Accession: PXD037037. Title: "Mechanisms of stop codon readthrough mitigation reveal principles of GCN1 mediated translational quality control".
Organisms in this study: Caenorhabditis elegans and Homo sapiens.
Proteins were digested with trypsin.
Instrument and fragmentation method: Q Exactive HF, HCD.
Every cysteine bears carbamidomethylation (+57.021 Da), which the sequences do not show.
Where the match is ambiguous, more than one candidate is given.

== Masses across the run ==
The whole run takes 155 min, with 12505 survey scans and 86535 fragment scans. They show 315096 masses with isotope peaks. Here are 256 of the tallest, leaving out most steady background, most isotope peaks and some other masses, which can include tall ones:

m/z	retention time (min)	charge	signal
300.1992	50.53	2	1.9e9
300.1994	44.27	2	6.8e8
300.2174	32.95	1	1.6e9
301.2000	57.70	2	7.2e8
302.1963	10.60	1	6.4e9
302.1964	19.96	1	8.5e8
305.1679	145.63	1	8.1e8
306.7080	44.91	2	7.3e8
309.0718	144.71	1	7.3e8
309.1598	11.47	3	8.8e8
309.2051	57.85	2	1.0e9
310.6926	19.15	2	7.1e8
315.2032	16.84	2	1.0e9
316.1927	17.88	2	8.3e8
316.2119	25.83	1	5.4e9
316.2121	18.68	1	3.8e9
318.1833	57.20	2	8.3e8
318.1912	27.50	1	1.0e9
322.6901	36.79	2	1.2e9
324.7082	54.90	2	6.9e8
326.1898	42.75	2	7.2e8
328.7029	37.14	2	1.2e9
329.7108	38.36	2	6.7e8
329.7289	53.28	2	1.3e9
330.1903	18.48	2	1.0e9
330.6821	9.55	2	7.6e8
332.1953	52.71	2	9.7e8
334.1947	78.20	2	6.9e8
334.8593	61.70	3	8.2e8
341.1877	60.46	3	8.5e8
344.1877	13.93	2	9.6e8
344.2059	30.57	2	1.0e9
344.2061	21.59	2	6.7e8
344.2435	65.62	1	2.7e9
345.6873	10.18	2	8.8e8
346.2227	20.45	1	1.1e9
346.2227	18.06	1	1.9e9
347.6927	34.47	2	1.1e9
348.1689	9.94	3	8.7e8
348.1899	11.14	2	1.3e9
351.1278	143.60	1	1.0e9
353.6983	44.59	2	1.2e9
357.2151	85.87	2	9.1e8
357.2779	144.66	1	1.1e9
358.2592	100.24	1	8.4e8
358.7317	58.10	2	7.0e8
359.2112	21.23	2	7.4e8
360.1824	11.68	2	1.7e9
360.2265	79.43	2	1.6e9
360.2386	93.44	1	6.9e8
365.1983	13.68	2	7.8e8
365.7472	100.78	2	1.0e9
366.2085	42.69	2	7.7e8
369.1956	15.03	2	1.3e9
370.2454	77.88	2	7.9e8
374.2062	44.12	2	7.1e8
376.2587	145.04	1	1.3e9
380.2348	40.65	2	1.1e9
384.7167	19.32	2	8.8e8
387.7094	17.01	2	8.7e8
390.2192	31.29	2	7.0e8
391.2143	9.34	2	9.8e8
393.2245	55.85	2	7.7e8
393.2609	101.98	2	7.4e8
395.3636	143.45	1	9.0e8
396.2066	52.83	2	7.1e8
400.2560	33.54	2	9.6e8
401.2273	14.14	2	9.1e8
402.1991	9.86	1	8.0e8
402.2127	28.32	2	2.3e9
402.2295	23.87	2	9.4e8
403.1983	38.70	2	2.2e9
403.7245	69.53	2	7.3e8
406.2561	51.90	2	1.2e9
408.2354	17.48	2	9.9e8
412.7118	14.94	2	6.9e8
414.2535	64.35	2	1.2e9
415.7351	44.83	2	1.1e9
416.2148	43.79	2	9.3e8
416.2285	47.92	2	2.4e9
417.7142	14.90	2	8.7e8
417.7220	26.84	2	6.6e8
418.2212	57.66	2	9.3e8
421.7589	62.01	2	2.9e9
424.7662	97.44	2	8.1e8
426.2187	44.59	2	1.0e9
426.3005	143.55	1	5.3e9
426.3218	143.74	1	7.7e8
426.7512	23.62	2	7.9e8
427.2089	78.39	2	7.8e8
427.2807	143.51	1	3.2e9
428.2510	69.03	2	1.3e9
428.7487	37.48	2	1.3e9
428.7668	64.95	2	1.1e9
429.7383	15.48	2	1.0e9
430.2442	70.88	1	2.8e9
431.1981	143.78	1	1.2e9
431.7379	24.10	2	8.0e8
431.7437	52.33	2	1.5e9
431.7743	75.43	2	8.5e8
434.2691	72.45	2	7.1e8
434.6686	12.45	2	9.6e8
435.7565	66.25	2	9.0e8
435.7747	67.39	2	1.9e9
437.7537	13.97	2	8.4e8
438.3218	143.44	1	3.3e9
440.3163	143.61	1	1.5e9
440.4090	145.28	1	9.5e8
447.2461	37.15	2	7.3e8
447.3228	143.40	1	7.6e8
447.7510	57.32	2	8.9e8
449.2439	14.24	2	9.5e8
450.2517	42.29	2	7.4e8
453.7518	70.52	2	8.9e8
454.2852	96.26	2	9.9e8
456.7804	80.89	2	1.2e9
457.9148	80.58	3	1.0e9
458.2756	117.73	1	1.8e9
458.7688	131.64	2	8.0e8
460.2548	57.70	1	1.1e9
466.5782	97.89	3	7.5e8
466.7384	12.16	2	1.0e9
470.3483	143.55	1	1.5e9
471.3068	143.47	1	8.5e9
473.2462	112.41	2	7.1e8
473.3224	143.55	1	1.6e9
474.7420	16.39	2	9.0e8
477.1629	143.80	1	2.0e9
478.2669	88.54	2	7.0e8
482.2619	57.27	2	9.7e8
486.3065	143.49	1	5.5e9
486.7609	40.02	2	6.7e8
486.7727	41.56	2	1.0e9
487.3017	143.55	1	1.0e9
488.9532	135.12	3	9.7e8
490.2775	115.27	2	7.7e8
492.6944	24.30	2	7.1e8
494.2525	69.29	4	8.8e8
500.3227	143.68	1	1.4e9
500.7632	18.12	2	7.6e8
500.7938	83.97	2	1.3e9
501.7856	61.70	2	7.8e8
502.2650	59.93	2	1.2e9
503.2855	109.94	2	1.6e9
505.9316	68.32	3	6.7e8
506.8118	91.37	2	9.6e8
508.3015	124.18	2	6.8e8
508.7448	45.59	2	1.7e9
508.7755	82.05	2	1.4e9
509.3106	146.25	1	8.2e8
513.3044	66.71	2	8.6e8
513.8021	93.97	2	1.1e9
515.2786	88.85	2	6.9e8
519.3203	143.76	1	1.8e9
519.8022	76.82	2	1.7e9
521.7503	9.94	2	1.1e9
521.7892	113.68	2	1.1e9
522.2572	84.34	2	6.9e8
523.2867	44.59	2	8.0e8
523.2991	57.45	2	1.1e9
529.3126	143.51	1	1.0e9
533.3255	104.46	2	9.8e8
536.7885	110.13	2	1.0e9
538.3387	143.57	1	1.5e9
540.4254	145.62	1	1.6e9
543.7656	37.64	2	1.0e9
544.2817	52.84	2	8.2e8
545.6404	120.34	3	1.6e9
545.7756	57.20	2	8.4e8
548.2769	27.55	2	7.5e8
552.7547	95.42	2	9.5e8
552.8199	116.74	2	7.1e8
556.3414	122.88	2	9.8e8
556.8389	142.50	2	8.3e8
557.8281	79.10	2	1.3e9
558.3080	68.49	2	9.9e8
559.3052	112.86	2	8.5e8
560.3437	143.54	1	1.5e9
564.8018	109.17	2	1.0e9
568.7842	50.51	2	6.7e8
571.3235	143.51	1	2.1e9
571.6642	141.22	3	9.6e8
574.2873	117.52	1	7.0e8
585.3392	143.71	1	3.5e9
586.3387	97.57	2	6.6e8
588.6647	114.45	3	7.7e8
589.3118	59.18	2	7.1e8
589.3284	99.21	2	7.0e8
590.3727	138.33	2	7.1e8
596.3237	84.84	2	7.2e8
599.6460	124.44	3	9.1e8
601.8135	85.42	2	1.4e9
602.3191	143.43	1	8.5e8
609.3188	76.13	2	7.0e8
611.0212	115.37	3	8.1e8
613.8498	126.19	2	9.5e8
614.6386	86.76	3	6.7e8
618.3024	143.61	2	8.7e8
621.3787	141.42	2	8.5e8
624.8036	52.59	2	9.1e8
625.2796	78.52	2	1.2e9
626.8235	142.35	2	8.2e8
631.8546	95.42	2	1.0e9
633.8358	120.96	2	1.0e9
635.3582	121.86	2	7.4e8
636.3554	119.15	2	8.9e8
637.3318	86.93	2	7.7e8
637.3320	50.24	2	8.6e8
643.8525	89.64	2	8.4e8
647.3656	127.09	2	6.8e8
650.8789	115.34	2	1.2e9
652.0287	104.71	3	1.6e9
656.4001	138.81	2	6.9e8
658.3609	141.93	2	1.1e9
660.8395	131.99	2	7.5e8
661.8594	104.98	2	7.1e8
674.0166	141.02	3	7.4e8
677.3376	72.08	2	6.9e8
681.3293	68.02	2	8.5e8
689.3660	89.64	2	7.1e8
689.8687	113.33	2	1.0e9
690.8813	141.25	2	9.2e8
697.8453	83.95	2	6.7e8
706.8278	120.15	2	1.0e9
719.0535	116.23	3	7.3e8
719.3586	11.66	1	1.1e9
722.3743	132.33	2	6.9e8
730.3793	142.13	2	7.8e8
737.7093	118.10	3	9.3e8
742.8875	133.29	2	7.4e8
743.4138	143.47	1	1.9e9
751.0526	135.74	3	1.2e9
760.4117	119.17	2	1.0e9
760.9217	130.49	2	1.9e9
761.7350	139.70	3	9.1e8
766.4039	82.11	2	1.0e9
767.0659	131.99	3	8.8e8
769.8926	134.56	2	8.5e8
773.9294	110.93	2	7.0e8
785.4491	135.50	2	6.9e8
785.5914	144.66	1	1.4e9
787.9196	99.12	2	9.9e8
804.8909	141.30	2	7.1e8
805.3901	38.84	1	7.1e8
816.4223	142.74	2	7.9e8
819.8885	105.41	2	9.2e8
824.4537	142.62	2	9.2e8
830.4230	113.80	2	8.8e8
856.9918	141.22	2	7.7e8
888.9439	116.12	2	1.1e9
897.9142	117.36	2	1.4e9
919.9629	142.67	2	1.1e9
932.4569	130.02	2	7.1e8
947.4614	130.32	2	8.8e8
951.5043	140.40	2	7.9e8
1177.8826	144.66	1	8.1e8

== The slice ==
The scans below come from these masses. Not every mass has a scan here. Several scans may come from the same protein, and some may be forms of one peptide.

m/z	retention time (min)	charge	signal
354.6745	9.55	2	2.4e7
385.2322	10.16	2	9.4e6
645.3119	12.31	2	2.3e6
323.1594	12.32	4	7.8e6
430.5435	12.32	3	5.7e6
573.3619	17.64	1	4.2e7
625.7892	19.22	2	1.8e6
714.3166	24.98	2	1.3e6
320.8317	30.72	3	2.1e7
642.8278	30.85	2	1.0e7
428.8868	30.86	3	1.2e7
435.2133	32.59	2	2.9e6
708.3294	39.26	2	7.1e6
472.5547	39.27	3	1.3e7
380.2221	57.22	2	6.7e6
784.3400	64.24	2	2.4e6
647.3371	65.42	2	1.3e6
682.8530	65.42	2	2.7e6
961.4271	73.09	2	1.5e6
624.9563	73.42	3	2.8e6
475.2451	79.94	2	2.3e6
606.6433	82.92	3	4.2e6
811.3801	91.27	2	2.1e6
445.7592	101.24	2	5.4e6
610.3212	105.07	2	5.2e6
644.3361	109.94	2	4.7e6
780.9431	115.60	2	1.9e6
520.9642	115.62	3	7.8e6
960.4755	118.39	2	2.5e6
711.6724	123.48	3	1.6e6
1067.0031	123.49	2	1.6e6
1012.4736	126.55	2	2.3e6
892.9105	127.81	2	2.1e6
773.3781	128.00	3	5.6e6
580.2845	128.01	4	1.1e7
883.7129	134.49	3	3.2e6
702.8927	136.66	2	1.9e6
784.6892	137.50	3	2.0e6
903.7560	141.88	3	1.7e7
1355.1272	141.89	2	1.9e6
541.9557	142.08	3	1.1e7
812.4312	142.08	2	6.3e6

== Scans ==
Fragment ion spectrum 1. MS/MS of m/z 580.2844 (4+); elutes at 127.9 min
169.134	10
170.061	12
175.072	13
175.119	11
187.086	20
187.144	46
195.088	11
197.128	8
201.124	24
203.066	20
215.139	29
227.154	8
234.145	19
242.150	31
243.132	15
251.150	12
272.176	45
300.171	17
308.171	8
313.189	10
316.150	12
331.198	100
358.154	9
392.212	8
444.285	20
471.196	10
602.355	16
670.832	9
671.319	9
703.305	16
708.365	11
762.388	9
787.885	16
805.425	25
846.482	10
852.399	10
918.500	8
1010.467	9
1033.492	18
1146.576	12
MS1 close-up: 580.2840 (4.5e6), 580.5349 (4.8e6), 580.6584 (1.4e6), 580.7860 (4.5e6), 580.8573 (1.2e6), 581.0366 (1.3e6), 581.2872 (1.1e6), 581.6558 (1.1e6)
Fragment ions: 234.145 y_2 | 331.198 y_3 | 444.285 y_4 | 1033.492 y_9 | 1146.576 y_10 | 670.832 y_12^2+ | 787.885 y_14^2+ | 852.399 y_15^2+ | 300.171 b_2 | 313.189 y_3-H2O | 272.176 a_2 | 308.171 int(GHL) | 316.150 int(SDL)
First choice: LWSDLEAYGHLSSYDHLPSK, 0.90
From: Non-lysosomal glucosylceramidase (CELE_R08F11.1, O01893)

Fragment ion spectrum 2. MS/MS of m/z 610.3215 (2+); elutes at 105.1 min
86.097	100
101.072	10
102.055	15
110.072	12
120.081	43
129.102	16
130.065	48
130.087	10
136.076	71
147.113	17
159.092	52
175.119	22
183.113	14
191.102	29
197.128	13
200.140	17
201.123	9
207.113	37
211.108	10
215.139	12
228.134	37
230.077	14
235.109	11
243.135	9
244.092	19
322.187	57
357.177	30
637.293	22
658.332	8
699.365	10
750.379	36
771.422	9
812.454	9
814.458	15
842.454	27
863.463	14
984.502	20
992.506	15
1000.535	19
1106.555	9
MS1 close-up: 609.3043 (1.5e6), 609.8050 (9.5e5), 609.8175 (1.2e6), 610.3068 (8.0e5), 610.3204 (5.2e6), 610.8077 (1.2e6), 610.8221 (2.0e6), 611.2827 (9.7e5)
Fragment ions: 175.119 y_1 | 322.187 y_2 | 637.293 y_5 | 750.379 y_6 | 863.463 y_7 | 992.506 y_8 | 1106.555 y_9 | 228.134 b_2 | 357.177 b_3 | 211.108 b_2-NH3 | 200.140 a_2 | 215.139 int(EI-CO) | 243.135 int(EI) | 244.092 int(NE) | 86.097 immonium L/I | 102.055 immonium E | 120.081 immonium F
First choice: INEILAEDFR, 0.99
From: maleylacetoacetate isomerase (gst-43, Q9N4H6)

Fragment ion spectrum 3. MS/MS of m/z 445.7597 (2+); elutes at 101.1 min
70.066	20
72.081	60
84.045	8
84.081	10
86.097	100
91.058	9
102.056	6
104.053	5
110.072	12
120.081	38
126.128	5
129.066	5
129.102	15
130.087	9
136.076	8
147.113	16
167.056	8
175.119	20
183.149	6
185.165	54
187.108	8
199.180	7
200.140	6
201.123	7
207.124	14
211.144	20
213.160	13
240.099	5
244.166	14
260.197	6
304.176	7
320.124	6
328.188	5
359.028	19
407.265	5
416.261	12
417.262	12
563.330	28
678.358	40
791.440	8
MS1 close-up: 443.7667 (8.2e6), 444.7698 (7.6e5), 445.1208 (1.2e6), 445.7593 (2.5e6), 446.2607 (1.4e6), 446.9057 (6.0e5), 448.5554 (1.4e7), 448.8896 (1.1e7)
Fragment ions: 175.119 y_1 | 416.261 y_4 | 563.330 y_5 | 678.358 y_6 | 791.440 y_7 | 213.160 b_2 | 328.188 b_3 | 185.165 a_2 | 320.124 int(DFG) | 72.081 immonium V | 86.097 immonium L/I | 120.081 immonium F
First choice: VLDFGLAR, 0.98
From: Putative serine/threonine-protein kinase K06H7.1 (K06H7.8, P34516) (or a close relative)

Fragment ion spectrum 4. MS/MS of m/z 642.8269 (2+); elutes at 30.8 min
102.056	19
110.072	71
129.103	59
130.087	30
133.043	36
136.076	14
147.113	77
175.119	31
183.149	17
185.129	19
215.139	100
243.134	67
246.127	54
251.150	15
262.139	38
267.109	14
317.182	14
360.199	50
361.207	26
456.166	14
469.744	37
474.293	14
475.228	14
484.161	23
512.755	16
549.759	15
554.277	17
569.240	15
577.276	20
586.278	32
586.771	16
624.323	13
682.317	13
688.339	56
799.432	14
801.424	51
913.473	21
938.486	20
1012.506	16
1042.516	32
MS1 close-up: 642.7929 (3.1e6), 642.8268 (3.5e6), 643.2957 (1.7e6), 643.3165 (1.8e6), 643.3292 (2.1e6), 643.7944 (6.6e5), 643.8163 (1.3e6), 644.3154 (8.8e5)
Fragment ions: 147.113 y_1 | 262.139 y_2 | 361.207 y_3 | 474.293 y_4 | 799.432 y_7 | 913.473 y_8 | 1042.516 y_9 | 586.278 y_10^2+ | 243.134 b_2 | 129.103 y_1-H2O | 130.087 y_1-NH3 | 512.755 y_9-H2O^2+ | 577.276 y_10-H2O^2+ | 215.139 a_2 | 251.150 int(HI) | 102.056 immonium E | 110.072 immonium H
First choice: LEENSTHIVDK, 0.99
From: N-alpha-acetyltransferase 16, NatA auxiliary subunit (hpo-29, Q8WTL6)

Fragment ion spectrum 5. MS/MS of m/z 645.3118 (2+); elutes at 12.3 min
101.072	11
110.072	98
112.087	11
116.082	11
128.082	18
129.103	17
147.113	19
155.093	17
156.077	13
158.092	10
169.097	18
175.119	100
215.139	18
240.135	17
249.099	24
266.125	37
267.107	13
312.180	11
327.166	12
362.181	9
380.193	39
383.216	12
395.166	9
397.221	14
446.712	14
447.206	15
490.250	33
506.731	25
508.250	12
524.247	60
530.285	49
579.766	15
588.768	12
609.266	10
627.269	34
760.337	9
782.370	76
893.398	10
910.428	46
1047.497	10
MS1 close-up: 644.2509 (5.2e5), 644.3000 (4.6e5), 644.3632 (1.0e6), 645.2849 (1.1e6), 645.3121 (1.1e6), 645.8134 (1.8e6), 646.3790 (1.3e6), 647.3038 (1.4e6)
Fragment ions: 175.119 y_1 | 312.180 y_2 | 383.216 y_3 | 530.285 y_4 | 782.370 y_6 | 910.428 y_7 | 1047.497 y_8 | 524.247 y_8^2+ | 588.768 y_9^2+ | 380.193 b_3 | 508.250 b_4 | 760.337 b_6 | 158.092 y_1-NH3 | 893.398 y_7-NH3 | 446.712 y_7-H2O^2+ | 447.206 y_7-NH3^2+ | 579.766 y_9-H2O^2+ | 362.181 b_3-H2O | 215.139 a_2 | 249.099 int(EH-H2O) | 266.125 int(HQ) | 267.107 int(EH) | 395.166 int(EHQ) | 101.072 immonium Q | 110.072 immonium H | 112.087 immonium R-NH3
First choice: IEHQHDFAHR, 0.99
From: N-alpha-acetyltransferase 16, NatA auxiliary subunit (hpo-29, Q8WTL6)

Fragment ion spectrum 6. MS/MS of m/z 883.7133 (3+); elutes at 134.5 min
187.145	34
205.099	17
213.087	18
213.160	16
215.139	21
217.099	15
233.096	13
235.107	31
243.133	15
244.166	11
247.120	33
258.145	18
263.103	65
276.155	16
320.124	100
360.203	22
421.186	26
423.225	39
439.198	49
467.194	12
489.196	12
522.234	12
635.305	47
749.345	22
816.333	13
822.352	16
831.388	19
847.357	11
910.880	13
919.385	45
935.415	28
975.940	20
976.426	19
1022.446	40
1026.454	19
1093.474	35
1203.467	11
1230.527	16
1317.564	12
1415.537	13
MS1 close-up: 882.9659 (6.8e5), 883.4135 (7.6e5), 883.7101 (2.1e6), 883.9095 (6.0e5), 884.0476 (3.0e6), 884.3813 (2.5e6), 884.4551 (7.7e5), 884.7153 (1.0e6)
Fragment ions: 276.155 y_2 | 423.225 y_3 | 635.305 y_5 | 749.345 y_6 | 935.415 y_8 | 1022.446 y_9 | 1093.474 y_10 | 1230.527 y_11 | 1317.564 y_12 | 847.357 y_15^2+ | 919.385 y_17^2+ | 975.940 y_18^2+ | 1026.454 y_19^2+ | 263.103 b_2 | 320.124 b_3 | 467.194 b_4 | 258.145 y_2-H2O | 910.880 y_17-NH3^2+ | 235.107 a_2 | 439.198 a_4 | 187.145 int(TI-CO) | 205.099 int(GF) | 213.087 int(PD) | 215.139 int(TI) | 233.096 int(MT) | 489.196 int(PDFE)
First choice: FDGFMTIGSFDNSHASGENPDFEK, 0.99
From: Pyridoxal phosphate homeostasis protein (F09E5.8, P52057)

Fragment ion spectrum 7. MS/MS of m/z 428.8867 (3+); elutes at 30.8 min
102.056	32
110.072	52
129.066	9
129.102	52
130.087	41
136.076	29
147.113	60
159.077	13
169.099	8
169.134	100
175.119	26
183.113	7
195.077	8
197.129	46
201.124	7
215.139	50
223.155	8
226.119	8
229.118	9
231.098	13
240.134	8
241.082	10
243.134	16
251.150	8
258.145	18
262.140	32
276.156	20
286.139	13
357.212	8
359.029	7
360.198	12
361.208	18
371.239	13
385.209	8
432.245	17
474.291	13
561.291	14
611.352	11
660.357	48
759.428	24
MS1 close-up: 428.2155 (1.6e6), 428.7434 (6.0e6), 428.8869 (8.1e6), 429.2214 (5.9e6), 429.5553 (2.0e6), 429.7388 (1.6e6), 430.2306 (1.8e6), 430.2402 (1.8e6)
The same neutral mass as scan 4, in a different charge state and at about the same time. The peaks in common include that scan's b_2, y_1, y_2, y_3 and y_4.
Fragment ions: 147.113 y_1 | 262.140 y_2 | 361.208 y_3 | 474.291 y_4 | 611.352 y_5 | 243.134 b_2 | 129.102 y_1-H2O | 130.087 y_1-NH3 | 215.139 a_2 | 102.056 immonium E | 110.072 immonium H
First choice: LEENSTHIVDK, 0.99
From: N-alpha-acetyltransferase 16, NatA auxiliary subunit (hpo-29, Q8WTL6)

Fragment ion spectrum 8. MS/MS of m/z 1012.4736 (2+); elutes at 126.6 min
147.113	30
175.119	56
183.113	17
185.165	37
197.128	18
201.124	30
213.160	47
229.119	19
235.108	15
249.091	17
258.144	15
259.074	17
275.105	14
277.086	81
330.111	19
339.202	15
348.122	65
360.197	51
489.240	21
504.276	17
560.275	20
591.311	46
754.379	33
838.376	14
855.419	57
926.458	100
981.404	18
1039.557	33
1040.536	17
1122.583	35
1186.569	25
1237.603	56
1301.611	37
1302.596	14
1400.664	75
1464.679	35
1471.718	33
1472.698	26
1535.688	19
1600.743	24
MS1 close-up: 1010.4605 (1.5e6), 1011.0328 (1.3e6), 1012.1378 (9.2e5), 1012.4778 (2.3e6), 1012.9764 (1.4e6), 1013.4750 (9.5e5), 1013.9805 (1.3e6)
Fragment ions: 175.119 y_1 | 504.276 y_4 | 591.311 y_5 | 754.379 y_6 | 855.419 y_7 | 926.458 y_8 | 1039.557 y_9 | 1186.569 y_10 | 1301.611 y_11 | 1464.679 y_12 | 1535.688 y_13 | 213.160 b_2 | 360.197 b_3 | 489.240 b_4 | 560.275 b_5 | 838.376 b_7 | 1122.583 y_10-CH4SO | 1237.603 y_11-CH4SO | 1400.664 y_12-CH4SO | 1471.718 y_13-CH4SO | 1600.743 y_14-CH4SO | 185.165 a_2 | 183.113 int(SL-H2O) | 201.124 int(SL) | 235.108 int(AY) | 249.091 int(M(+15.99)E-CO) | 259.074 int(M(+15.99)E-H2O) | 277.086 int(M(+15.99)E) | 330.111 int(M(+15.99)EA-H2O) | 348.122 int(M(+15.99)EA)
First choice: LVM(+15.99)EAYDM(+15.99)IATYSSLER, 0.99
From: Amiloride-sensitive sodium channel (del-6, Q8MPW0)

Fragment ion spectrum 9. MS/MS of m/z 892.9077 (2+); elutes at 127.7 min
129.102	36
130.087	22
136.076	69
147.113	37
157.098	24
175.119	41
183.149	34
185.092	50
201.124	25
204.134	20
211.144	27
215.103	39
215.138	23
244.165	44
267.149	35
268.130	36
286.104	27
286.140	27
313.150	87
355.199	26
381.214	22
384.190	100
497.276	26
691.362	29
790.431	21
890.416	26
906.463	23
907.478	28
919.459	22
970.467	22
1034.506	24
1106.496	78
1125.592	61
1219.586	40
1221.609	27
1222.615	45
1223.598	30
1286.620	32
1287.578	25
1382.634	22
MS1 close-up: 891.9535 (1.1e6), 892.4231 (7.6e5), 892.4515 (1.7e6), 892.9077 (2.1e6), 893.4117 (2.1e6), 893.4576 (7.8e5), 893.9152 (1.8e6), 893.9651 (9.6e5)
Fragment ions: 175.119 y_1 | 691.362 y_6 | 790.431 y_7 | 919.459 y_8 | 1034.506 y_9 | 267.149 a_2
First choice: FFN(+0.98)GPDADEVTAAICR via the M+1 peak, 0.75; alternatively something else, 0.25
From: Non-lysosomal glucosylceramidase (CELE_R08F11.1, O01893), if the peptide is right

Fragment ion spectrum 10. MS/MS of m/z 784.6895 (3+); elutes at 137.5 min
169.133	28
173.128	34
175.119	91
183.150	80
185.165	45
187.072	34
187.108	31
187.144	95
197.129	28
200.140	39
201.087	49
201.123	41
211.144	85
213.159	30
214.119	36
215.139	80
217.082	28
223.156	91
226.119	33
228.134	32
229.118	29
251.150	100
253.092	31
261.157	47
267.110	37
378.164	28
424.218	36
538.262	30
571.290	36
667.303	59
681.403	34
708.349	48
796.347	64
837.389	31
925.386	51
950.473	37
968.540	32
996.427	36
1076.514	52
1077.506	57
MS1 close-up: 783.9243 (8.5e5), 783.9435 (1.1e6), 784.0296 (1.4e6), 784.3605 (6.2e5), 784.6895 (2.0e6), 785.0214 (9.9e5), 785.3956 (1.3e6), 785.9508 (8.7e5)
Fragment ions: 261.157 y_2 | 424.218 y_3 | 571.290 y_4 | 708.349 y_5 | 837.389 y_6 | 950.473 y_7 | 251.150 b_2 | 538.262 b_5 | 667.303 b_6 | 796.347 b_7 | 925.386 b_8 | 996.427 b_9 | 223.156 a_2
First choice: HLSEAEEEAENYLEHFYNK, 0.99
From: Anion transporter SULP-4 (sulp-4, G5EEA7)

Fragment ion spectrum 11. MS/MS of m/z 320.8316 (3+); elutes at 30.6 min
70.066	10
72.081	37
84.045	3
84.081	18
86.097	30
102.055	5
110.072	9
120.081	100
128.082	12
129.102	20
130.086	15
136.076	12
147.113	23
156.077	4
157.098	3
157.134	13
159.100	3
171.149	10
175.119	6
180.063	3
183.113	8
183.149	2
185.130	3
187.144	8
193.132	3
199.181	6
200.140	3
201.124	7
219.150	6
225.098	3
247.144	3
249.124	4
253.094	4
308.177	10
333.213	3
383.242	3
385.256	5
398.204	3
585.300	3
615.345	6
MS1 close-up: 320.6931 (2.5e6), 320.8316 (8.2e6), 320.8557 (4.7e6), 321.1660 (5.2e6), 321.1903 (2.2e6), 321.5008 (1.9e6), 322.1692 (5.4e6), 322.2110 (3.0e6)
Fragment ions: 147.113 y_1 | 333.213 y_3 | 585.300 y_5 | 129.102 y_1-H2O | 130.086 y_1-NH3 | 398.204 y_7-H2O^2+ | 249.124 a_2 | 225.098 int(HS) | 253.094 int(DH) | 72.081 immonium V | 84.045 immonium E-H2O | 84.081 immonium K-NH3 | 102.055 immonium E | 110.072 immonium H | 120.081 immonium F
First choice: FEVDHSVK, 0.90
From: Amiloride-sensitive sodium channel (del-6, Q8MPW0)

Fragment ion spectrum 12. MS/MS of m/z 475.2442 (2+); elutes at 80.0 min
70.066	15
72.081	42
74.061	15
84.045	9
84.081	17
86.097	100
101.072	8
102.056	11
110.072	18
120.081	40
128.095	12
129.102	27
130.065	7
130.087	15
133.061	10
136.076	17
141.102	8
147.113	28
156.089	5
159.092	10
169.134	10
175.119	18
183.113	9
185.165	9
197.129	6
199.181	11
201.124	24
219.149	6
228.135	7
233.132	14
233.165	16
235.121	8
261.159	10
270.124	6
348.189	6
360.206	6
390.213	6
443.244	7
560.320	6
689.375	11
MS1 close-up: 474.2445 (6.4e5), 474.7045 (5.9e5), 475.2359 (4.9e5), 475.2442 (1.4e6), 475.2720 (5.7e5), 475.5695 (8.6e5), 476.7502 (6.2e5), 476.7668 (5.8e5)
Fragment ions: 147.113 y_1 | 390.213 y_3 | 560.320 y_5 | 689.375 y_6 | 129.102 y_1-H2O | 130.087 y_1-NH3 | 197.129 b_2-CH4SO | 233.132 a_2 | 443.244 prec-CH4SO^2+ | 228.135 int(GIG) | 84.045 immonium E-H2O | 84.081 immonium K-NH3 | 86.097 immonium L/I | 102.056 immonium E | 159.092 immonium W
First choice: M(+15.99)LEGIGWK, 0.60; alternatively something else, 0.40
From: Non-lysosomal glucosylceramidase (CELE_R08F11.1, O01893), if the peptide is right

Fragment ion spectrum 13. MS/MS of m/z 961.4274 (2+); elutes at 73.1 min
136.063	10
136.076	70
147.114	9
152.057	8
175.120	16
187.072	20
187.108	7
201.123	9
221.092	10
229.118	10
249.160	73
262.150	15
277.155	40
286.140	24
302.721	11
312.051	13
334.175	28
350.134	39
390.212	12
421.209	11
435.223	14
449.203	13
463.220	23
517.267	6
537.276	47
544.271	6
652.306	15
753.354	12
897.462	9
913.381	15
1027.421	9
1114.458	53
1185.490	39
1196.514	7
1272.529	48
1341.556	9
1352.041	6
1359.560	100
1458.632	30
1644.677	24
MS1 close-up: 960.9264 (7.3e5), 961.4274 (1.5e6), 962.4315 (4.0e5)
Fragment ions: 175.120 y_1 | 262.150 y_2 | 390.212 y_3 | 537.276 y_4 | 652.306 y_5 | 753.354 y_6 | 913.381 y_7 | 1027.421 y_8 | 1114.458 y_9 | 1185.490 y_10 | 1272.529 y_11 | 1359.560 y_12 | 1458.632 y_13 | 1644.677 y_15 | 277.155 b_2 | 334.175 b_3 | 463.220 b_4 | 1341.556 y_12-H2O | 544.271 b_5-H2O | 249.160 a_2 | 435.223 a_4 | 187.072 int(GE) | 187.108 int(VS) | 201.123 int(EV-CO) | 221.092 int(YG) | 229.118 int(EV) | 286.140 int(GEV) | 350.134 int(YGE) | 449.203 int(YGEV) | 136.076 immonium Y
First choice: LYGEVSSASNCTDFQSR via the M+1 peak, 0.99
From: serine--tRNA ligase (sars-2, G5EF77)

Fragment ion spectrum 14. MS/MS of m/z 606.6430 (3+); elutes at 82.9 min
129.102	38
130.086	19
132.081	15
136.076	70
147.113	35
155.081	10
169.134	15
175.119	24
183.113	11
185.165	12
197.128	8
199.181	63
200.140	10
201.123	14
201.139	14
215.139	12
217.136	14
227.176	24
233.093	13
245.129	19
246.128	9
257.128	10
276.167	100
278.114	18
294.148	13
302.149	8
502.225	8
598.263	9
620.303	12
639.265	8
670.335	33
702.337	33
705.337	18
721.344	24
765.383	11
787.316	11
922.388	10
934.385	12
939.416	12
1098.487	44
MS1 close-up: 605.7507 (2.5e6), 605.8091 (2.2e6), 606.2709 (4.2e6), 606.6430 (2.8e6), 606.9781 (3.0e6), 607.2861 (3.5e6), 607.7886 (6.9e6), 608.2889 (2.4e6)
Fragment ions: 147.113 y_1 | 294.148 y_2 | 765.383 y_7 | 702.337 y_13^2+ | 227.176 b_2 | 620.303 b_12^2+ | 129.102 y_1-H2O | 130.086 y_1-NH3 | 670.335 y_13-CH4SO^2+ | 199.181 a_2 | 302.149 int(PGF)
First choice: ILTSPGFAEHGETLAM(+15.99)K, 0.90
From: N-alpha-acetyltransferase 16, NatA auxiliary subunit (hpo-29, Q8WTL6)

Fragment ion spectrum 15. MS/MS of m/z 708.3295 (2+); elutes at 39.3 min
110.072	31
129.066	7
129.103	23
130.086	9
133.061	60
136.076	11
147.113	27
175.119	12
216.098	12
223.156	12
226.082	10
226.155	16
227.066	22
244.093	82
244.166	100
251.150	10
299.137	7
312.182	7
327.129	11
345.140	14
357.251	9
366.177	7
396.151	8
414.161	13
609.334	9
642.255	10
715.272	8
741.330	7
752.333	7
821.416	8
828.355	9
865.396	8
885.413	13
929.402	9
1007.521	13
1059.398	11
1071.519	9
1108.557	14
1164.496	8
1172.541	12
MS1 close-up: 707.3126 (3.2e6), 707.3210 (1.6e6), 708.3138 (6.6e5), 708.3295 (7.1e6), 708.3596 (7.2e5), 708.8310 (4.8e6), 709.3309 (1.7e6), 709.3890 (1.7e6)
Fragment ions: 147.113 y_1 | 244.166 y_2 | 357.251 y_3 | 609.334 y_5 | 885.413 y_7 | 1071.519 y_9 | 244.093 b_2 | 345.140 b_3 | 1059.398 b_9 | 129.103 y_1-H2O | 130.086 y_1-NH3 | 226.155 y_2-H2O | 821.416 y_7-CH4SO | 1007.521 y_9-CH4SO | 1108.557 y_10-CH4SO | 226.082 b_2-H2O | 227.066 b_2-NH3 | 327.129 b_3-H2O | 414.161 b_4-H2O | 216.098 a_2 | 366.177 int(HDI) | 110.072 immonium H
First choice: DQTSVEM(+15.99)HDIPK, 0.99
From: Amiloride-sensitive sodium channel (del-6, Q8MPW0)

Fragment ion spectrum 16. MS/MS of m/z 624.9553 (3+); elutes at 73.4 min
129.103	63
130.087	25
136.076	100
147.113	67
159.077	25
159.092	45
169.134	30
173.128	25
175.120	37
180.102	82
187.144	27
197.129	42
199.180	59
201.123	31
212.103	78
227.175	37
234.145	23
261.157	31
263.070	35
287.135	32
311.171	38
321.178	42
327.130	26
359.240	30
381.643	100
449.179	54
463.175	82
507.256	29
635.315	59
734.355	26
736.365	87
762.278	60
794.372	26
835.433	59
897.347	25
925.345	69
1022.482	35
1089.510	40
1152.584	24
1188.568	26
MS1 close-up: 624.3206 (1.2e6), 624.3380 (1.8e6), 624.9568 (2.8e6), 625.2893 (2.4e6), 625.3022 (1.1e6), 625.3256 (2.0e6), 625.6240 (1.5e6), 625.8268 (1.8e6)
Fragment ions: 147.113 y_1 | 234.145 y_2 | 321.178 y_3 | 507.256 y_4 | 635.315 y_6 | 736.365 y_7 | 835.433 y_8 | 762.278 b_7 | 381.643 b_7^2+ | 925.345 b_8 | 463.175 b_8^2+ | 129.103 y_1-H2O | 130.087 y_1-NH3 | 897.347 a_8 | 159.077 int(TG) | 173.128 int(VT-CO) | 201.123 int(VT) | 136.076 immonium Y | 159.092 immonium W
First choice: GDHEHADYIVTGAWSSK, 0.99
From: Probable phosphoserine aminotransferase (F26H9.5, P91856)

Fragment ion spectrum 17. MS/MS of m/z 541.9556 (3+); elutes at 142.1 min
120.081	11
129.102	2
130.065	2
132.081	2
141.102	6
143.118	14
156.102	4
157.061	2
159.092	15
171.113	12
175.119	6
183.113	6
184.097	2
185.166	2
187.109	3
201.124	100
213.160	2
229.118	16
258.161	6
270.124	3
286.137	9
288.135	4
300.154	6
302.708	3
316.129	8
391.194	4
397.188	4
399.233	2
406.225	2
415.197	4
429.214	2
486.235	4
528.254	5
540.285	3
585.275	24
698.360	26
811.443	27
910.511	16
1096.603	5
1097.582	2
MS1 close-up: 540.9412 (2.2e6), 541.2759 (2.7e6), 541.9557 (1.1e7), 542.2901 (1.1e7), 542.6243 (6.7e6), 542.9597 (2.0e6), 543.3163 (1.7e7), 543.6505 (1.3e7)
Fragment ions: 175.119 y_1 | 391.194 y_3 | 528.254 y_4 | 585.275 y_5 | 698.360 y_6 | 811.443 y_7 | 406.225 y_7^2+ | 910.511 y_8 | 229.118 b_2 | 286.137 b_3 | 1096.603 b_10 | 540.285 y_9-NH3^2+ | 201.124 a_2 | 143.118 int(LG-CO) | 171.113 int(LG) | 185.166 int(VI-CO) | 213.160 int(VI) | 288.135 int(EW-CO) | 300.154 int(GLE) | 316.129 int(EW) | 397.188 int(EWV-H2O) | 415.197 int(EWV) | 429.214 int(LEW) | 486.235 int(GLEW) | 159.092 immonium W
First choice: DLGLEWVILGHSER, 0.99
From: Triosephosphate isomerase (tpi-1, Q10657)

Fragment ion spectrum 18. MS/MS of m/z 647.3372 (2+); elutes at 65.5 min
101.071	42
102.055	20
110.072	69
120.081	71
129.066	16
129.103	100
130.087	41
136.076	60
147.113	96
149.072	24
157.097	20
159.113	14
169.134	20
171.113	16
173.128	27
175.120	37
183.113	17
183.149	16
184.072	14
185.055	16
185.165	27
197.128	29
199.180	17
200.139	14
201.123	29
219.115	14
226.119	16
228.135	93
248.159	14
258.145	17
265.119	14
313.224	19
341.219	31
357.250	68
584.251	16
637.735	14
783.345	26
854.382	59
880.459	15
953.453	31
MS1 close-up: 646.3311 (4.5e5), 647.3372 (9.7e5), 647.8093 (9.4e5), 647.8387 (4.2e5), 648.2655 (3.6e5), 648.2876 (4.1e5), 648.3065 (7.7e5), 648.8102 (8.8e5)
Fragment ions: 147.113 y_1 | 584.251 y_4 | 783.345 y_6 | 854.382 y_7 | 953.453 y_8 | 129.066 b_2 | 228.135 b_3 | 341.219 b_4 | 129.103 y_1-H2O | 130.087 y_1-NH3 | 101.071 a_2 | 200.139 a_3 | 313.224 a_4 | 157.097 int(GV) | 171.113 int(VA) | 136.076 immonium Y
First choice: AGVLVAAQNCYK, 0.99
From: Triosephosphate isomerase (tpi-1, Q10657)

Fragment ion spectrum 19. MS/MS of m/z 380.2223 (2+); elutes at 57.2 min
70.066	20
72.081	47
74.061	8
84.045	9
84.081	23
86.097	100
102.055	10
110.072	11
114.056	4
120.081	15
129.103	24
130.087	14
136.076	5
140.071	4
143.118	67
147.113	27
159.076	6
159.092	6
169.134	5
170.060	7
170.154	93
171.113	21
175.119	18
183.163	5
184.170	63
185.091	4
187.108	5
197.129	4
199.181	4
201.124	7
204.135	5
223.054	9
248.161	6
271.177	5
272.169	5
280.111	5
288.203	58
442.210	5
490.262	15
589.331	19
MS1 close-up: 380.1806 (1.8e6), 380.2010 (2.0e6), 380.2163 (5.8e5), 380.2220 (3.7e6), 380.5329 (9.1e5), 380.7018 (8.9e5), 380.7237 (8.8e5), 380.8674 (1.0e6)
Fragment ions: 175.119 y_1 | 288.203 y_2 | 490.262 y_4 | 589.331 y_5 | 171.113 b_2 | 271.177 y_2-NH3 | 143.118 a_2 | 187.108 int(VS) | 72.081 immonium V | 86.097 immonium L/I
First choice: GLVSDLR, 0.60; alternatively something else, 0.40
From: N-alpha-acetyltransferase 16, NatA auxiliary subunit (hpo-29, Q8WTL6), if the peptide is right

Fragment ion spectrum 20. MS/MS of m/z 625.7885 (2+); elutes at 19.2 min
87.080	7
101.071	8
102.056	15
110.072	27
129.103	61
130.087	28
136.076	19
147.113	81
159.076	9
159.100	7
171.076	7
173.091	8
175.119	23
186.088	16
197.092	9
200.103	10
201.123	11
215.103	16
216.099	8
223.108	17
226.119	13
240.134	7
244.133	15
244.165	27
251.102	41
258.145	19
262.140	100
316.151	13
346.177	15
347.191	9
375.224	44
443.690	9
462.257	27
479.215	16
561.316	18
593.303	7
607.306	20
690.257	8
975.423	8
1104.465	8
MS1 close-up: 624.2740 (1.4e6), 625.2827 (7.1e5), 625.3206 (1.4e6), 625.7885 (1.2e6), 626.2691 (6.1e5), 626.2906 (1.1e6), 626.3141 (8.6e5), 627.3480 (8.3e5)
Fragment ions: 147.113 y_1 | 347.191 y_3 | 561.316 y_5 | 690.257 b_5 | 975.423 b_8 | 1104.465 b_9 | 129.103 y_1-H2O | 130.087 y_1-NH3 | 258.145 y_2-H2O | 443.690 b_7-H2O^2+ | 479.215 b_8-H2O^2+ | 102.056 immonium E
First choice: REDECLTAEK, 0.90
From: serine--tRNA ligase (sars-2, G5EF77)

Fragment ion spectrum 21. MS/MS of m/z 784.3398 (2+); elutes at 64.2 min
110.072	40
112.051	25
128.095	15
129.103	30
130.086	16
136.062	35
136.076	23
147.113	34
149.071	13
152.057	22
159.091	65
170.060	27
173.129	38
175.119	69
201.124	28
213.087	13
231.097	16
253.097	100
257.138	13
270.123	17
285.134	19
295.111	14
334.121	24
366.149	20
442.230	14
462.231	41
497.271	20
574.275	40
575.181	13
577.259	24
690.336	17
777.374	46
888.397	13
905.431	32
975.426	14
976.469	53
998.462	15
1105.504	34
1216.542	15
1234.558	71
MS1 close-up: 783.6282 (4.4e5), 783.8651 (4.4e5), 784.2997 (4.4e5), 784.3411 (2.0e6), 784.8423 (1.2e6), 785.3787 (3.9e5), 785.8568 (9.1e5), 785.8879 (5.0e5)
Fragment ions: 175.119 y_1 | 462.231 y_4 | 577.259 y_5 | 690.336 y_6 | 777.374 y_7 | 905.431 y_8 | 976.469 y_9 | 1105.504 y_10 | 1234.558 y_11 | 334.121 b_2 | 888.397 y_8-NH3 | 1216.542 y_11-H2O | 270.123 b_2-CH4SO | 173.129 int(SL-CO) | 201.124 int(SL) | 159.091 immonium W
First choice: WM(+15.99)EEAQSLDTADR, 0.99
From: N-alpha-acetyltransferase 16, NatA auxiliary subunit (hpo-29, Q8WTL6)

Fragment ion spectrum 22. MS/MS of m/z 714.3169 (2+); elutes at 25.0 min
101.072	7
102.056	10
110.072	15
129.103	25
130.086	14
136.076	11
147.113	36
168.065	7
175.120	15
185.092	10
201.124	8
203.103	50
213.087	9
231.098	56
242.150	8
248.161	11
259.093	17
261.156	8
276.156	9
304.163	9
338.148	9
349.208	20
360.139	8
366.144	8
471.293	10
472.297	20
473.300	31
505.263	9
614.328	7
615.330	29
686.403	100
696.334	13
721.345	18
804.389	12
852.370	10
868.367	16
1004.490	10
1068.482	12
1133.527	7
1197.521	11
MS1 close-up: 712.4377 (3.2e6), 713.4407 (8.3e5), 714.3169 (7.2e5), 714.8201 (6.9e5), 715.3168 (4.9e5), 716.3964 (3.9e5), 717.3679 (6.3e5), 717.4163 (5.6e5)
Fragment ions: 147.113 y_1 | 276.156 y_2 | 505.263 y_4 | 721.345 y_6 | 868.367 y_7 | 1068.482 y_9 | 1197.521 y_10 | 231.098 b_2 | 360.139 b_3 | 129.103 y_1-H2O | 130.086 y_1-NH3 | 1004.490 y_9-CH4SO | 1133.527 y_10-CH4SO | 213.087 b_2-H2O | 203.103 a_2 | 101.072 immonium Q | 102.056 immonium E
First choice: TEESLM(+15.99)SEQTEK, 0.99
From: Non-lysosomal glucosylceramidase (CELE_R08F11.1, O01893)

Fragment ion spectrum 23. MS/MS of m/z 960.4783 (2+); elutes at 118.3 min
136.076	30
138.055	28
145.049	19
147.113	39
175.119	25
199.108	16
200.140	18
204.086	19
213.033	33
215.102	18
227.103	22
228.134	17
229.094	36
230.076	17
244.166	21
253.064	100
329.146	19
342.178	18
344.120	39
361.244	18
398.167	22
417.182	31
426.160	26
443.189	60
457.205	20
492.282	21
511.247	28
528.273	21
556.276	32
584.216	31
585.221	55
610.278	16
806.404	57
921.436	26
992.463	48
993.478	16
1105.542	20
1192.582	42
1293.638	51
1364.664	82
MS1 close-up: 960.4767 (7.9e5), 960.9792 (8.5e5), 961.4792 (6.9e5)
Fragment ions: 147.113 y_1 | 361.244 y_3 | 492.282 y_4 | 806.404 y_7 | 921.436 y_8 | 992.463 y_9 | 1105.542 y_10 | 1192.582 y_11 | 1293.638 y_12 | 1364.664 y_13 | 215.102 b_2 | 329.146 b_3 | 443.189 b_4 | 556.276 b_5 | 426.160 b_4-NH3 | 610.278 b_6-NH3 | 528.273 a_5 | 200.140 int(NI-CO) | 228.134 int(NI) | 229.094 int(NN) | 230.076 int(DN) | 342.178 int(NNI) | 344.120 int(DNN) | 457.205 int(DNNI)
First choice: VDNNIATSLADGEQMTIK, 0.99
From: Non-lysosomal glucosylceramidase (CELE_R08F11.1, O01893)

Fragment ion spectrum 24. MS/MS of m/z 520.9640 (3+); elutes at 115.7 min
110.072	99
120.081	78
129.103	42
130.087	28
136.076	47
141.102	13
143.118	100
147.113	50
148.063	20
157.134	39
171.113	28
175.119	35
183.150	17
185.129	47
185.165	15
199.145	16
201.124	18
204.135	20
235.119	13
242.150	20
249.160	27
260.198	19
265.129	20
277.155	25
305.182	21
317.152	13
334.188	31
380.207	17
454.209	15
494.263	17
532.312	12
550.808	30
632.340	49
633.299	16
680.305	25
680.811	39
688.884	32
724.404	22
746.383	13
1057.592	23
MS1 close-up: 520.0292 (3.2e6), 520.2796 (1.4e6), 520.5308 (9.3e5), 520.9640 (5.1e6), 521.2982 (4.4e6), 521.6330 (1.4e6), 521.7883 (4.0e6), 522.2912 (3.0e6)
Fragment ions: 175.119 y_1 | 380.207 y_6^2+ | 494.263 y_8^2+ | 550.808 y_9^2+ | 632.340 y_10^2+ | 688.884 y_11^2+ | 724.404 y_12^2+ | 185.129 b_2 | 157.134 a_2 | 136.076 immonium Y
First choice: LALYLVEGEELRR, 0.98
From: N-alpha-acetyltransferase 16, NatA auxiliary subunit (hpo-29, Q8WTL6)

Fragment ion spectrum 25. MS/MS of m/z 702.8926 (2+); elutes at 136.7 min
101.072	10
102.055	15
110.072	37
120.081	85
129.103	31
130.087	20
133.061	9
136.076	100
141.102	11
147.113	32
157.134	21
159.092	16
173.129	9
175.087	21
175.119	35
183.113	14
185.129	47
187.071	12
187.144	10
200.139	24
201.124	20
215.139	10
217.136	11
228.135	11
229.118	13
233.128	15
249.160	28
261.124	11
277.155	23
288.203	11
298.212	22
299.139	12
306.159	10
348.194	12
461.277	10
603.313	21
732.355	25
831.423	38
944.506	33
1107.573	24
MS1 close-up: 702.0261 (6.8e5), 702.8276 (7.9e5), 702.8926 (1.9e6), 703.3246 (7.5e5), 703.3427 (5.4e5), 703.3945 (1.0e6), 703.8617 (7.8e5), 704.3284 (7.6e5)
Fragment ions: 175.119 y_1 | 288.203 y_2 | 603.313 y_5 | 732.355 y_6 | 831.423 y_7 | 944.506 y_8 | 1107.573 y_9 | 185.129 b_2 | 298.212 b_3 | 461.277 b_4 | 157.134 a_2 | 187.071 int(EG) | 201.124 int(VE-CO) | 229.118 int(VE) | 249.160 int(LY-CO) | 277.155 int(LY) | 348.194 int(ALY) | 102.055 immonium E | 136.076 immonium Y
First choice: LALYLVEGEELR, 0.99
From: N-alpha-acetyltransferase 16, NatA auxiliary subunit (hpo-29, Q8WTL6)

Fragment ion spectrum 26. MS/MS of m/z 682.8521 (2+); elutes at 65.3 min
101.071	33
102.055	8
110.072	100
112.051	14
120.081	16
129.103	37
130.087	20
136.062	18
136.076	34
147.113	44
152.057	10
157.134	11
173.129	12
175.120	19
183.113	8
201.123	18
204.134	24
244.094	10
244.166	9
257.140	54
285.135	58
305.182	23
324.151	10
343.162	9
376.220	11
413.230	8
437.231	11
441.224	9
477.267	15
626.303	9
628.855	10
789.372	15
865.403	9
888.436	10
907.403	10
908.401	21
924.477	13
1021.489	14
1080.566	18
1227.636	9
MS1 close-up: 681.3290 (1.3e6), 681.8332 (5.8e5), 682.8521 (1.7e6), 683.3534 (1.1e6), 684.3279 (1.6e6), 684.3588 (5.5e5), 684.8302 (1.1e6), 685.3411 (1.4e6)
Fragment ions: 147.113 y_1 | 204.134 y_2 | 305.182 y_3 | 376.220 y_4 | 477.267 y_5 | 924.477 y_9 | 1080.566 y_11 | 1227.636 y_12 | 285.135 b_2 | 441.224 b_4 | 626.303 b_6 | 789.372 b_7 | 888.436 b_8 | 129.103 y_1-H2O | 130.087 y_1-NH3 | 257.140 a_2 | 413.230 a_4 | 173.129 int(VT-CO) | 183.113 int(VT-H2O) | 201.123 int(VT) | 101.071 immonium Q | 110.072 immonium H | 120.081 immonium F | 136.076 immonium Y
First choice: HFGVGQYVTATGK, 0.99
From: Large ribosomal subunit protein uL3m (mrps-18C, P49404)

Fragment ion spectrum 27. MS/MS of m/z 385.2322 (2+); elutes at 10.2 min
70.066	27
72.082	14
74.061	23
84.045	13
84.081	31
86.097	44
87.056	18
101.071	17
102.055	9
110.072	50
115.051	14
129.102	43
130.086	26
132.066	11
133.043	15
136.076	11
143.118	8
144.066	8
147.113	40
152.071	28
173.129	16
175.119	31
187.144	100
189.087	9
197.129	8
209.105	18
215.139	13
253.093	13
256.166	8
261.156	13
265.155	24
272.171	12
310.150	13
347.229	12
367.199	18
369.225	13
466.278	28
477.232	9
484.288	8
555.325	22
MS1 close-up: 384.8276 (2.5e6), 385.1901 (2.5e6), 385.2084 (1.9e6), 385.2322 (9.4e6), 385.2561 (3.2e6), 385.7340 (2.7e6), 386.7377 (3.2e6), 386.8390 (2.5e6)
Fragment ions: 147.113 y_1 | 347.229 y_3 | 484.288 y_4 | 555.325 y_5 | 215.139 b_2 | 129.102 y_1-H2O | 130.086 y_1-NH3 | 466.278 y_4-H2O | 197.129 b_2-H2O | 74.061 a_1 | 187.144 a_2 | 209.105 int(AH) | 310.150 int(AHT) | 72.082 immonium V | 84.081 immonium K-NH3 | 86.097 immonium L/I | 110.072 immonium H
First choice: TLAHTVK, 0.98
From: Non-lysosomal glucosylceramidase (CELE_R08F11.1, O01893)

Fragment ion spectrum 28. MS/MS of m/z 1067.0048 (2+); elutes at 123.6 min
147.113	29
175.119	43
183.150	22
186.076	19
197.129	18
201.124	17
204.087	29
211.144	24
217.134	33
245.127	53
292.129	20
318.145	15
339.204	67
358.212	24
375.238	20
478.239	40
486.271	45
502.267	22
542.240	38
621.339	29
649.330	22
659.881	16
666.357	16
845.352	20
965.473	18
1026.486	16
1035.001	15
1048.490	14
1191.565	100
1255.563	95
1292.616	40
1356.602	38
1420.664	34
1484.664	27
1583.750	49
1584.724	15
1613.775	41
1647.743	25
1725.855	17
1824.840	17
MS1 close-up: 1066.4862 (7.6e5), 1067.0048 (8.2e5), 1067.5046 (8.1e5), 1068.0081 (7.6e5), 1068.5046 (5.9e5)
Fragment ions: 175.119 y_1 | 542.240 y_4 | 845.352 y_7 | 1255.563 y_11 | 1356.602 y_12 | 1484.664 y_13 | 1647.743 y_14 | 245.127 b_2 | 358.212 b_3 | 486.271 b_4 | 649.330 b_5 | 478.239 y_4-CH4SO | 965.473 y_9-CH4SO | 1191.565 y_11-CH4SO | 1292.616 y_12-CH4SO | 1420.664 y_13-CH4SO | 217.134 a_2 | 621.339 a_5 | 1035.001 prec-CH4SO^2+ | 339.204 int(PLQ) | 502.267 int(PLQY)
First choice: FPLQYQTPEAITSDGM(+15.99)YR, 0.99
From: Non-lysosomal glucosylceramidase (CELE_R08F11.1, O01893)

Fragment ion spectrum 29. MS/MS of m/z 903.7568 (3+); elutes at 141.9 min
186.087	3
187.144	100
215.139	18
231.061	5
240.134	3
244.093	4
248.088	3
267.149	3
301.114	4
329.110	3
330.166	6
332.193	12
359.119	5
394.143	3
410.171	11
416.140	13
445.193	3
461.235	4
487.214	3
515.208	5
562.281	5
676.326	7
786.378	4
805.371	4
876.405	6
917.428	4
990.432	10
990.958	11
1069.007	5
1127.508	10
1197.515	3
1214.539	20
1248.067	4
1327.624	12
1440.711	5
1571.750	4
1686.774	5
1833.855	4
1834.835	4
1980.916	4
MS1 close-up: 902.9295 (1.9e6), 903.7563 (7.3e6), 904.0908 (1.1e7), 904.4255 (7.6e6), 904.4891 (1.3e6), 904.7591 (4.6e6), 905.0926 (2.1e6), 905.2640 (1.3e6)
Fragment ions: 332.193 y_3 | 461.235 y_4 | 562.281 y_5 | 676.326 y_6 | 805.371 y_7 | 1127.508 y_10 | 1214.539 y_11 | 1327.624 y_12 | 1440.711 y_13 | 1571.750 y_14 | 786.378 y_14^2+ | 1686.774 y_15 | 1980.916 y_17 | 990.958 y_17^2+ | 1069.007 y_19^2+ | 1248.067 y_22^2+ | 215.139 b_2 | 330.166 b_3 | 445.193 b_4 | 876.405 b_8 | 1833.855 b_16 | 917.428 b_16^2+ | 487.214 y_9-NH3^2+ | 1197.515 y_11-NH3 | 187.144 a_2 | 186.087 int(QG) | 231.061 int(DD) | 244.093 int(DQ) | 301.114 int(DQG) | 359.119 int(DDQ) | 394.143 int(FDM) | 410.171 int(FFD) | 416.140 int(DDQG)
First choice: TIDDQGVFFDMLLSHNAENTEGQK, 0.99
From: Amiloride-sensitive sodium channel (del-6, Q8MPW0)

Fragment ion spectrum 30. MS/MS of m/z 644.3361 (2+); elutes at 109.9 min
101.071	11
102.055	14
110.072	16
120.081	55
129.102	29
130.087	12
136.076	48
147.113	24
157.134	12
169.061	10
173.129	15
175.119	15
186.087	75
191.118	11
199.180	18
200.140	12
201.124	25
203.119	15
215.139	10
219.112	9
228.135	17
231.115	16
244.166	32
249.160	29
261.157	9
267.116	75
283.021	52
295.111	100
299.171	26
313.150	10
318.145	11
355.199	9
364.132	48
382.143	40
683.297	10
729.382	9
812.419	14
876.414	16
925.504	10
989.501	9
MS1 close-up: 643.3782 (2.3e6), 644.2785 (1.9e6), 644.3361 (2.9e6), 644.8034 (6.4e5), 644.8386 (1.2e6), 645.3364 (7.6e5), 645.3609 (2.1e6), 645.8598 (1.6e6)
Fragment ions: 147.113 y_1 | 244.166 y_2 | 729.382 y_6 | 876.414 y_7 | 989.501 y_8 | 186.087 b_2 | 299.171 b_3 | 129.102 y_1-H2O | 130.087 y_1-NH3 | 355.199 y_3-NH3 | 812.419 y_7-CH4SO | 925.504 y_8-CH4SO | 169.061 b_2-NH3 | 101.071 immonium Q | 102.055 immonium E
First choice: ANLLM(+15.99)DLEQPK, 0.99
From: N-alpha-acetyltransferase 16, NatA auxiliary subunit (hpo-29, Q8WTL6)

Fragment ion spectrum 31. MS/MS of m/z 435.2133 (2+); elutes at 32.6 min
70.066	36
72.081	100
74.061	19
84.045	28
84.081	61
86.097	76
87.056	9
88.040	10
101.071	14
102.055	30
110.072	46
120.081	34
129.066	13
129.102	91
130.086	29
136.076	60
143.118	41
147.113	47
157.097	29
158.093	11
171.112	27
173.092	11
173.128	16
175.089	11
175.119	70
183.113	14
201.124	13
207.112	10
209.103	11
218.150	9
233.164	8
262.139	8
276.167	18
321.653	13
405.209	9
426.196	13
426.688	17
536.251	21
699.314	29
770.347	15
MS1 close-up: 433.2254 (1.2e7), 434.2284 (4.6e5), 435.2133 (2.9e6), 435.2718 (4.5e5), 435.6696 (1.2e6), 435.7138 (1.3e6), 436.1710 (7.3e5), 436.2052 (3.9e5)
Fragment ions: 175.119 y_1 | 276.167 y_2 | 405.209 y_3 | 536.251 y_4 | 699.314 y_5 | 770.347 y_6 | 171.112 b_2 | 158.093 y_1-NH3 | 143.118 a_2 | 72.081 immonium V | 74.061 immonium T | 84.045 immonium E-H2O | 102.055 immonium E | 136.076 immonium Y
First choice: VAYMETR, 0.99
From: N-alpha-acetyltransferase 16, NatA auxiliary subunit (hpo-29, Q8WTL6)

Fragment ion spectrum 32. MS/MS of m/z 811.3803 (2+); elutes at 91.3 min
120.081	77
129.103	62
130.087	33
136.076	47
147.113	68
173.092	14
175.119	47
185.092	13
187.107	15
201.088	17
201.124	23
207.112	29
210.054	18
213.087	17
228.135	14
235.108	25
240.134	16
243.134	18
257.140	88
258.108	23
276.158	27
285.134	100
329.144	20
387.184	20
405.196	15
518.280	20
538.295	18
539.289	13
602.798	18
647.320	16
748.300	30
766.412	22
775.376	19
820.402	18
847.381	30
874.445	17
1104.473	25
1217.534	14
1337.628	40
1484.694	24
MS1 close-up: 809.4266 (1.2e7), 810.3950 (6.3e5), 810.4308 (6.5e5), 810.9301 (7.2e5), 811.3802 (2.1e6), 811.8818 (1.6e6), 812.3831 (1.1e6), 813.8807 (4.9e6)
Fragment ions: 147.113 y_1 | 276.158 y_2 | 405.196 y_3 | 518.280 y_4 | 647.320 y_5 | 775.376 y_6 | 874.445 y_7 | 1337.628 y_11 | 1484.694 y_12 | 285.134 b_2 | 748.300 b_6 | 847.381 b_7 | 1104.473 b_9 | 129.103 y_1-H2O | 130.087 y_1-NH3 | 387.184 y_3-H2O | 257.140 a_2 | 228.135 int(VQ) | 243.134 int(EL) | 258.108 int(QE) | 120.081 immonium F | 136.076 immonium Y
First choice: HFGENYVQELEEK, 0.99
From: Pyridoxal phosphate homeostasis protein (F09E5.8, P52057)

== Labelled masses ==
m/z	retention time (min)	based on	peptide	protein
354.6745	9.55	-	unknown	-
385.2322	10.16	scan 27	TLAHTVK	Non-lysosomal glucosylceramidase (O01893)
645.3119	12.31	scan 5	IEHQHDFAHR	hpo-29
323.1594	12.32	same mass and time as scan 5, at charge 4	IEHQHDFAHR	hpo-29
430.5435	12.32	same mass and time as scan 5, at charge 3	IEHQHDFAHR	hpo-29
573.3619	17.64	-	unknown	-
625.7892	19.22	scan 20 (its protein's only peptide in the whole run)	REDECLTAEK	sars-2 (rests on one peptide)
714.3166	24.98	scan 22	TEESLM(+15.99)SEQTEK	Non-lysosomal glucosylceramidase (O01893)
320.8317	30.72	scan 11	FEVDHSVK	del-6
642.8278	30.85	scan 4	LEENSTHIVDK	hpo-29
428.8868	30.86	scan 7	LEENSTHIVDK	hpo-29
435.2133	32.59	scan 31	VAYMETR	hpo-29
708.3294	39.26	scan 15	DQTSVEM(+15.99)HDIPK	del-6
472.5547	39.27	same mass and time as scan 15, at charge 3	DQTSVEM(+15.99)HDIPK	del-6
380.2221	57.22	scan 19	GLVSDLR (uncertain)	hpo-29, if the peptide is right
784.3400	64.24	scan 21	WM(+15.99)EEAQSLDTADR	hpo-29
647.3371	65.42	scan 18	AGVLVAAQNCYK	tpi-1
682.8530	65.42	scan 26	HFGVGQYVTATGK	mrps-18C
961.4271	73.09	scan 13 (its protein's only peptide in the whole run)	LYGEVSSASNCTDFQSR via the M+1 peak	sars-2 (rests on one peptide)
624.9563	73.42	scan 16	GDHEHADYIVTGAWSSK	F26H9.5
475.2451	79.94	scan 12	M(+15.99)LEGIGWK (uncertain)	Non-lysosomal glucosylceramidase (O01893), if the peptide is right
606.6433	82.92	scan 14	ILTSPGFAEHGETLAM(+15.99)K	hpo-29
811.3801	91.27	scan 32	HFGENYVQELEEK	F09E5.8
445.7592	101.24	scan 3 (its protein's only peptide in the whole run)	VLDFGLAR	K06H7.8 (or a close relative) (rests on one peptide)
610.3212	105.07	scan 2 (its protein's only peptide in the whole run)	INEILAEDFR	gst-43 (rests on one peptide)
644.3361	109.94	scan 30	ANLLM(+15.99)DLEQPK	hpo-29
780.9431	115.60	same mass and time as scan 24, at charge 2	LALYLVEGEELRR	hpo-29
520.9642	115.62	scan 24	LALYLVEGEELRR	hpo-29
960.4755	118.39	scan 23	VDNNIATSLADGEQMTIK	Non-lysosomal glucosylceramidase (O01893)
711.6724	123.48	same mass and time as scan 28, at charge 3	FPLQYQTPEAITSDGM(+15.99)YR	Non-lysosomal glucosylceramidase (O01893)
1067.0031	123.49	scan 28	FPLQYQTPEAITSDGM(+15.99)YR	Non-lysosomal glucosylceramidase (O01893)
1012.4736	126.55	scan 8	LVM(+15.99)EAYDM(+15.99)IATYSSLER	del-6
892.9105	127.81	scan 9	FFN(+0.98)GPDADEVTAAICR via the M+1 peak (uncertain)	Non-lysosomal glucosylceramidase (O01893), if the peptide is right
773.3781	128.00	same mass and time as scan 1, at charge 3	LWSDLEAYGHLSSYDHLPSK	Non-lysosomal glucosylceramidase (O01893)
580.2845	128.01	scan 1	LWSDLEAYGHLSSYDHLPSK	Non-lysosomal glucosylceramidase (O01893)
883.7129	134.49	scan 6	FDGFMTIGSFDNSHASGENPDFEK	F09E5.8
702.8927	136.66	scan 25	LALYLVEGEELR	hpo-29
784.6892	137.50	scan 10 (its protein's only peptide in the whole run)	HLSEAEEEAENYLEHFYNK	sulp-4 (rests on one peptide)
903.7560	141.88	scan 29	TIDDQGVFFDMLLSHNAENTEGQK	del-6
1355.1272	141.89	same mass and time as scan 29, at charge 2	TIDDQGVFFDMLLSHNAENTEGQK	del-6
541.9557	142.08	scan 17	DLGLEWVILGHSER	tpi-1
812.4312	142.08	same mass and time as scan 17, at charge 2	DLGLEWVILGHSER	tpi-1

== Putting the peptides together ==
- Scans 1, 22, 23, 27 and 28: 5 peptides of Non-lysosomal glucosylceramidase (CELE_R08F11.1, O01893). These scans cover residues 251-257, 289-308, 429-440, 494-511 and 779-796 of its 819 residues. Scans 9 and 12 may belong here too.
- Scans 4, 5, 7, 14, 21, 24, 25, 30 and 31: 8 peptides of N-alpha-acetyltransferase 16, NatA auxiliary subunit (hpo-29, Q8WTL6). These scans cover residues 43-59, 218-246, 302-314, 439-451 and 750-759 of its 852 residues. Scan 19 may belong here too.
- Scans 6 and 32: 2 peptides of Pyridoxal phosphate homeostasis protein (F09E5.8, P52057). These scans cover residues 54-66 and 166-189 of its 244 residues.
- Scans 8, 11, 15 and 29: 4 peptides of Amiloride-sensitive sodium channel (del-6, Q8MPW0). These scans cover residues 7-18, 139-155, 254-277 and 418-425 of its 577 residues.
- Scans 13 and 20: 2 peptides of serine--tRNA ligase (sars-2, G5EF77). These scans cover residues 142-151 and 354-370 of its 441 residues.
- Scans 17 and 18: 2 peptides of Triosephosphate isomerase (tpi-1, Q10657). These scans cover residues 56-67 and 84-97 of its 247 residues.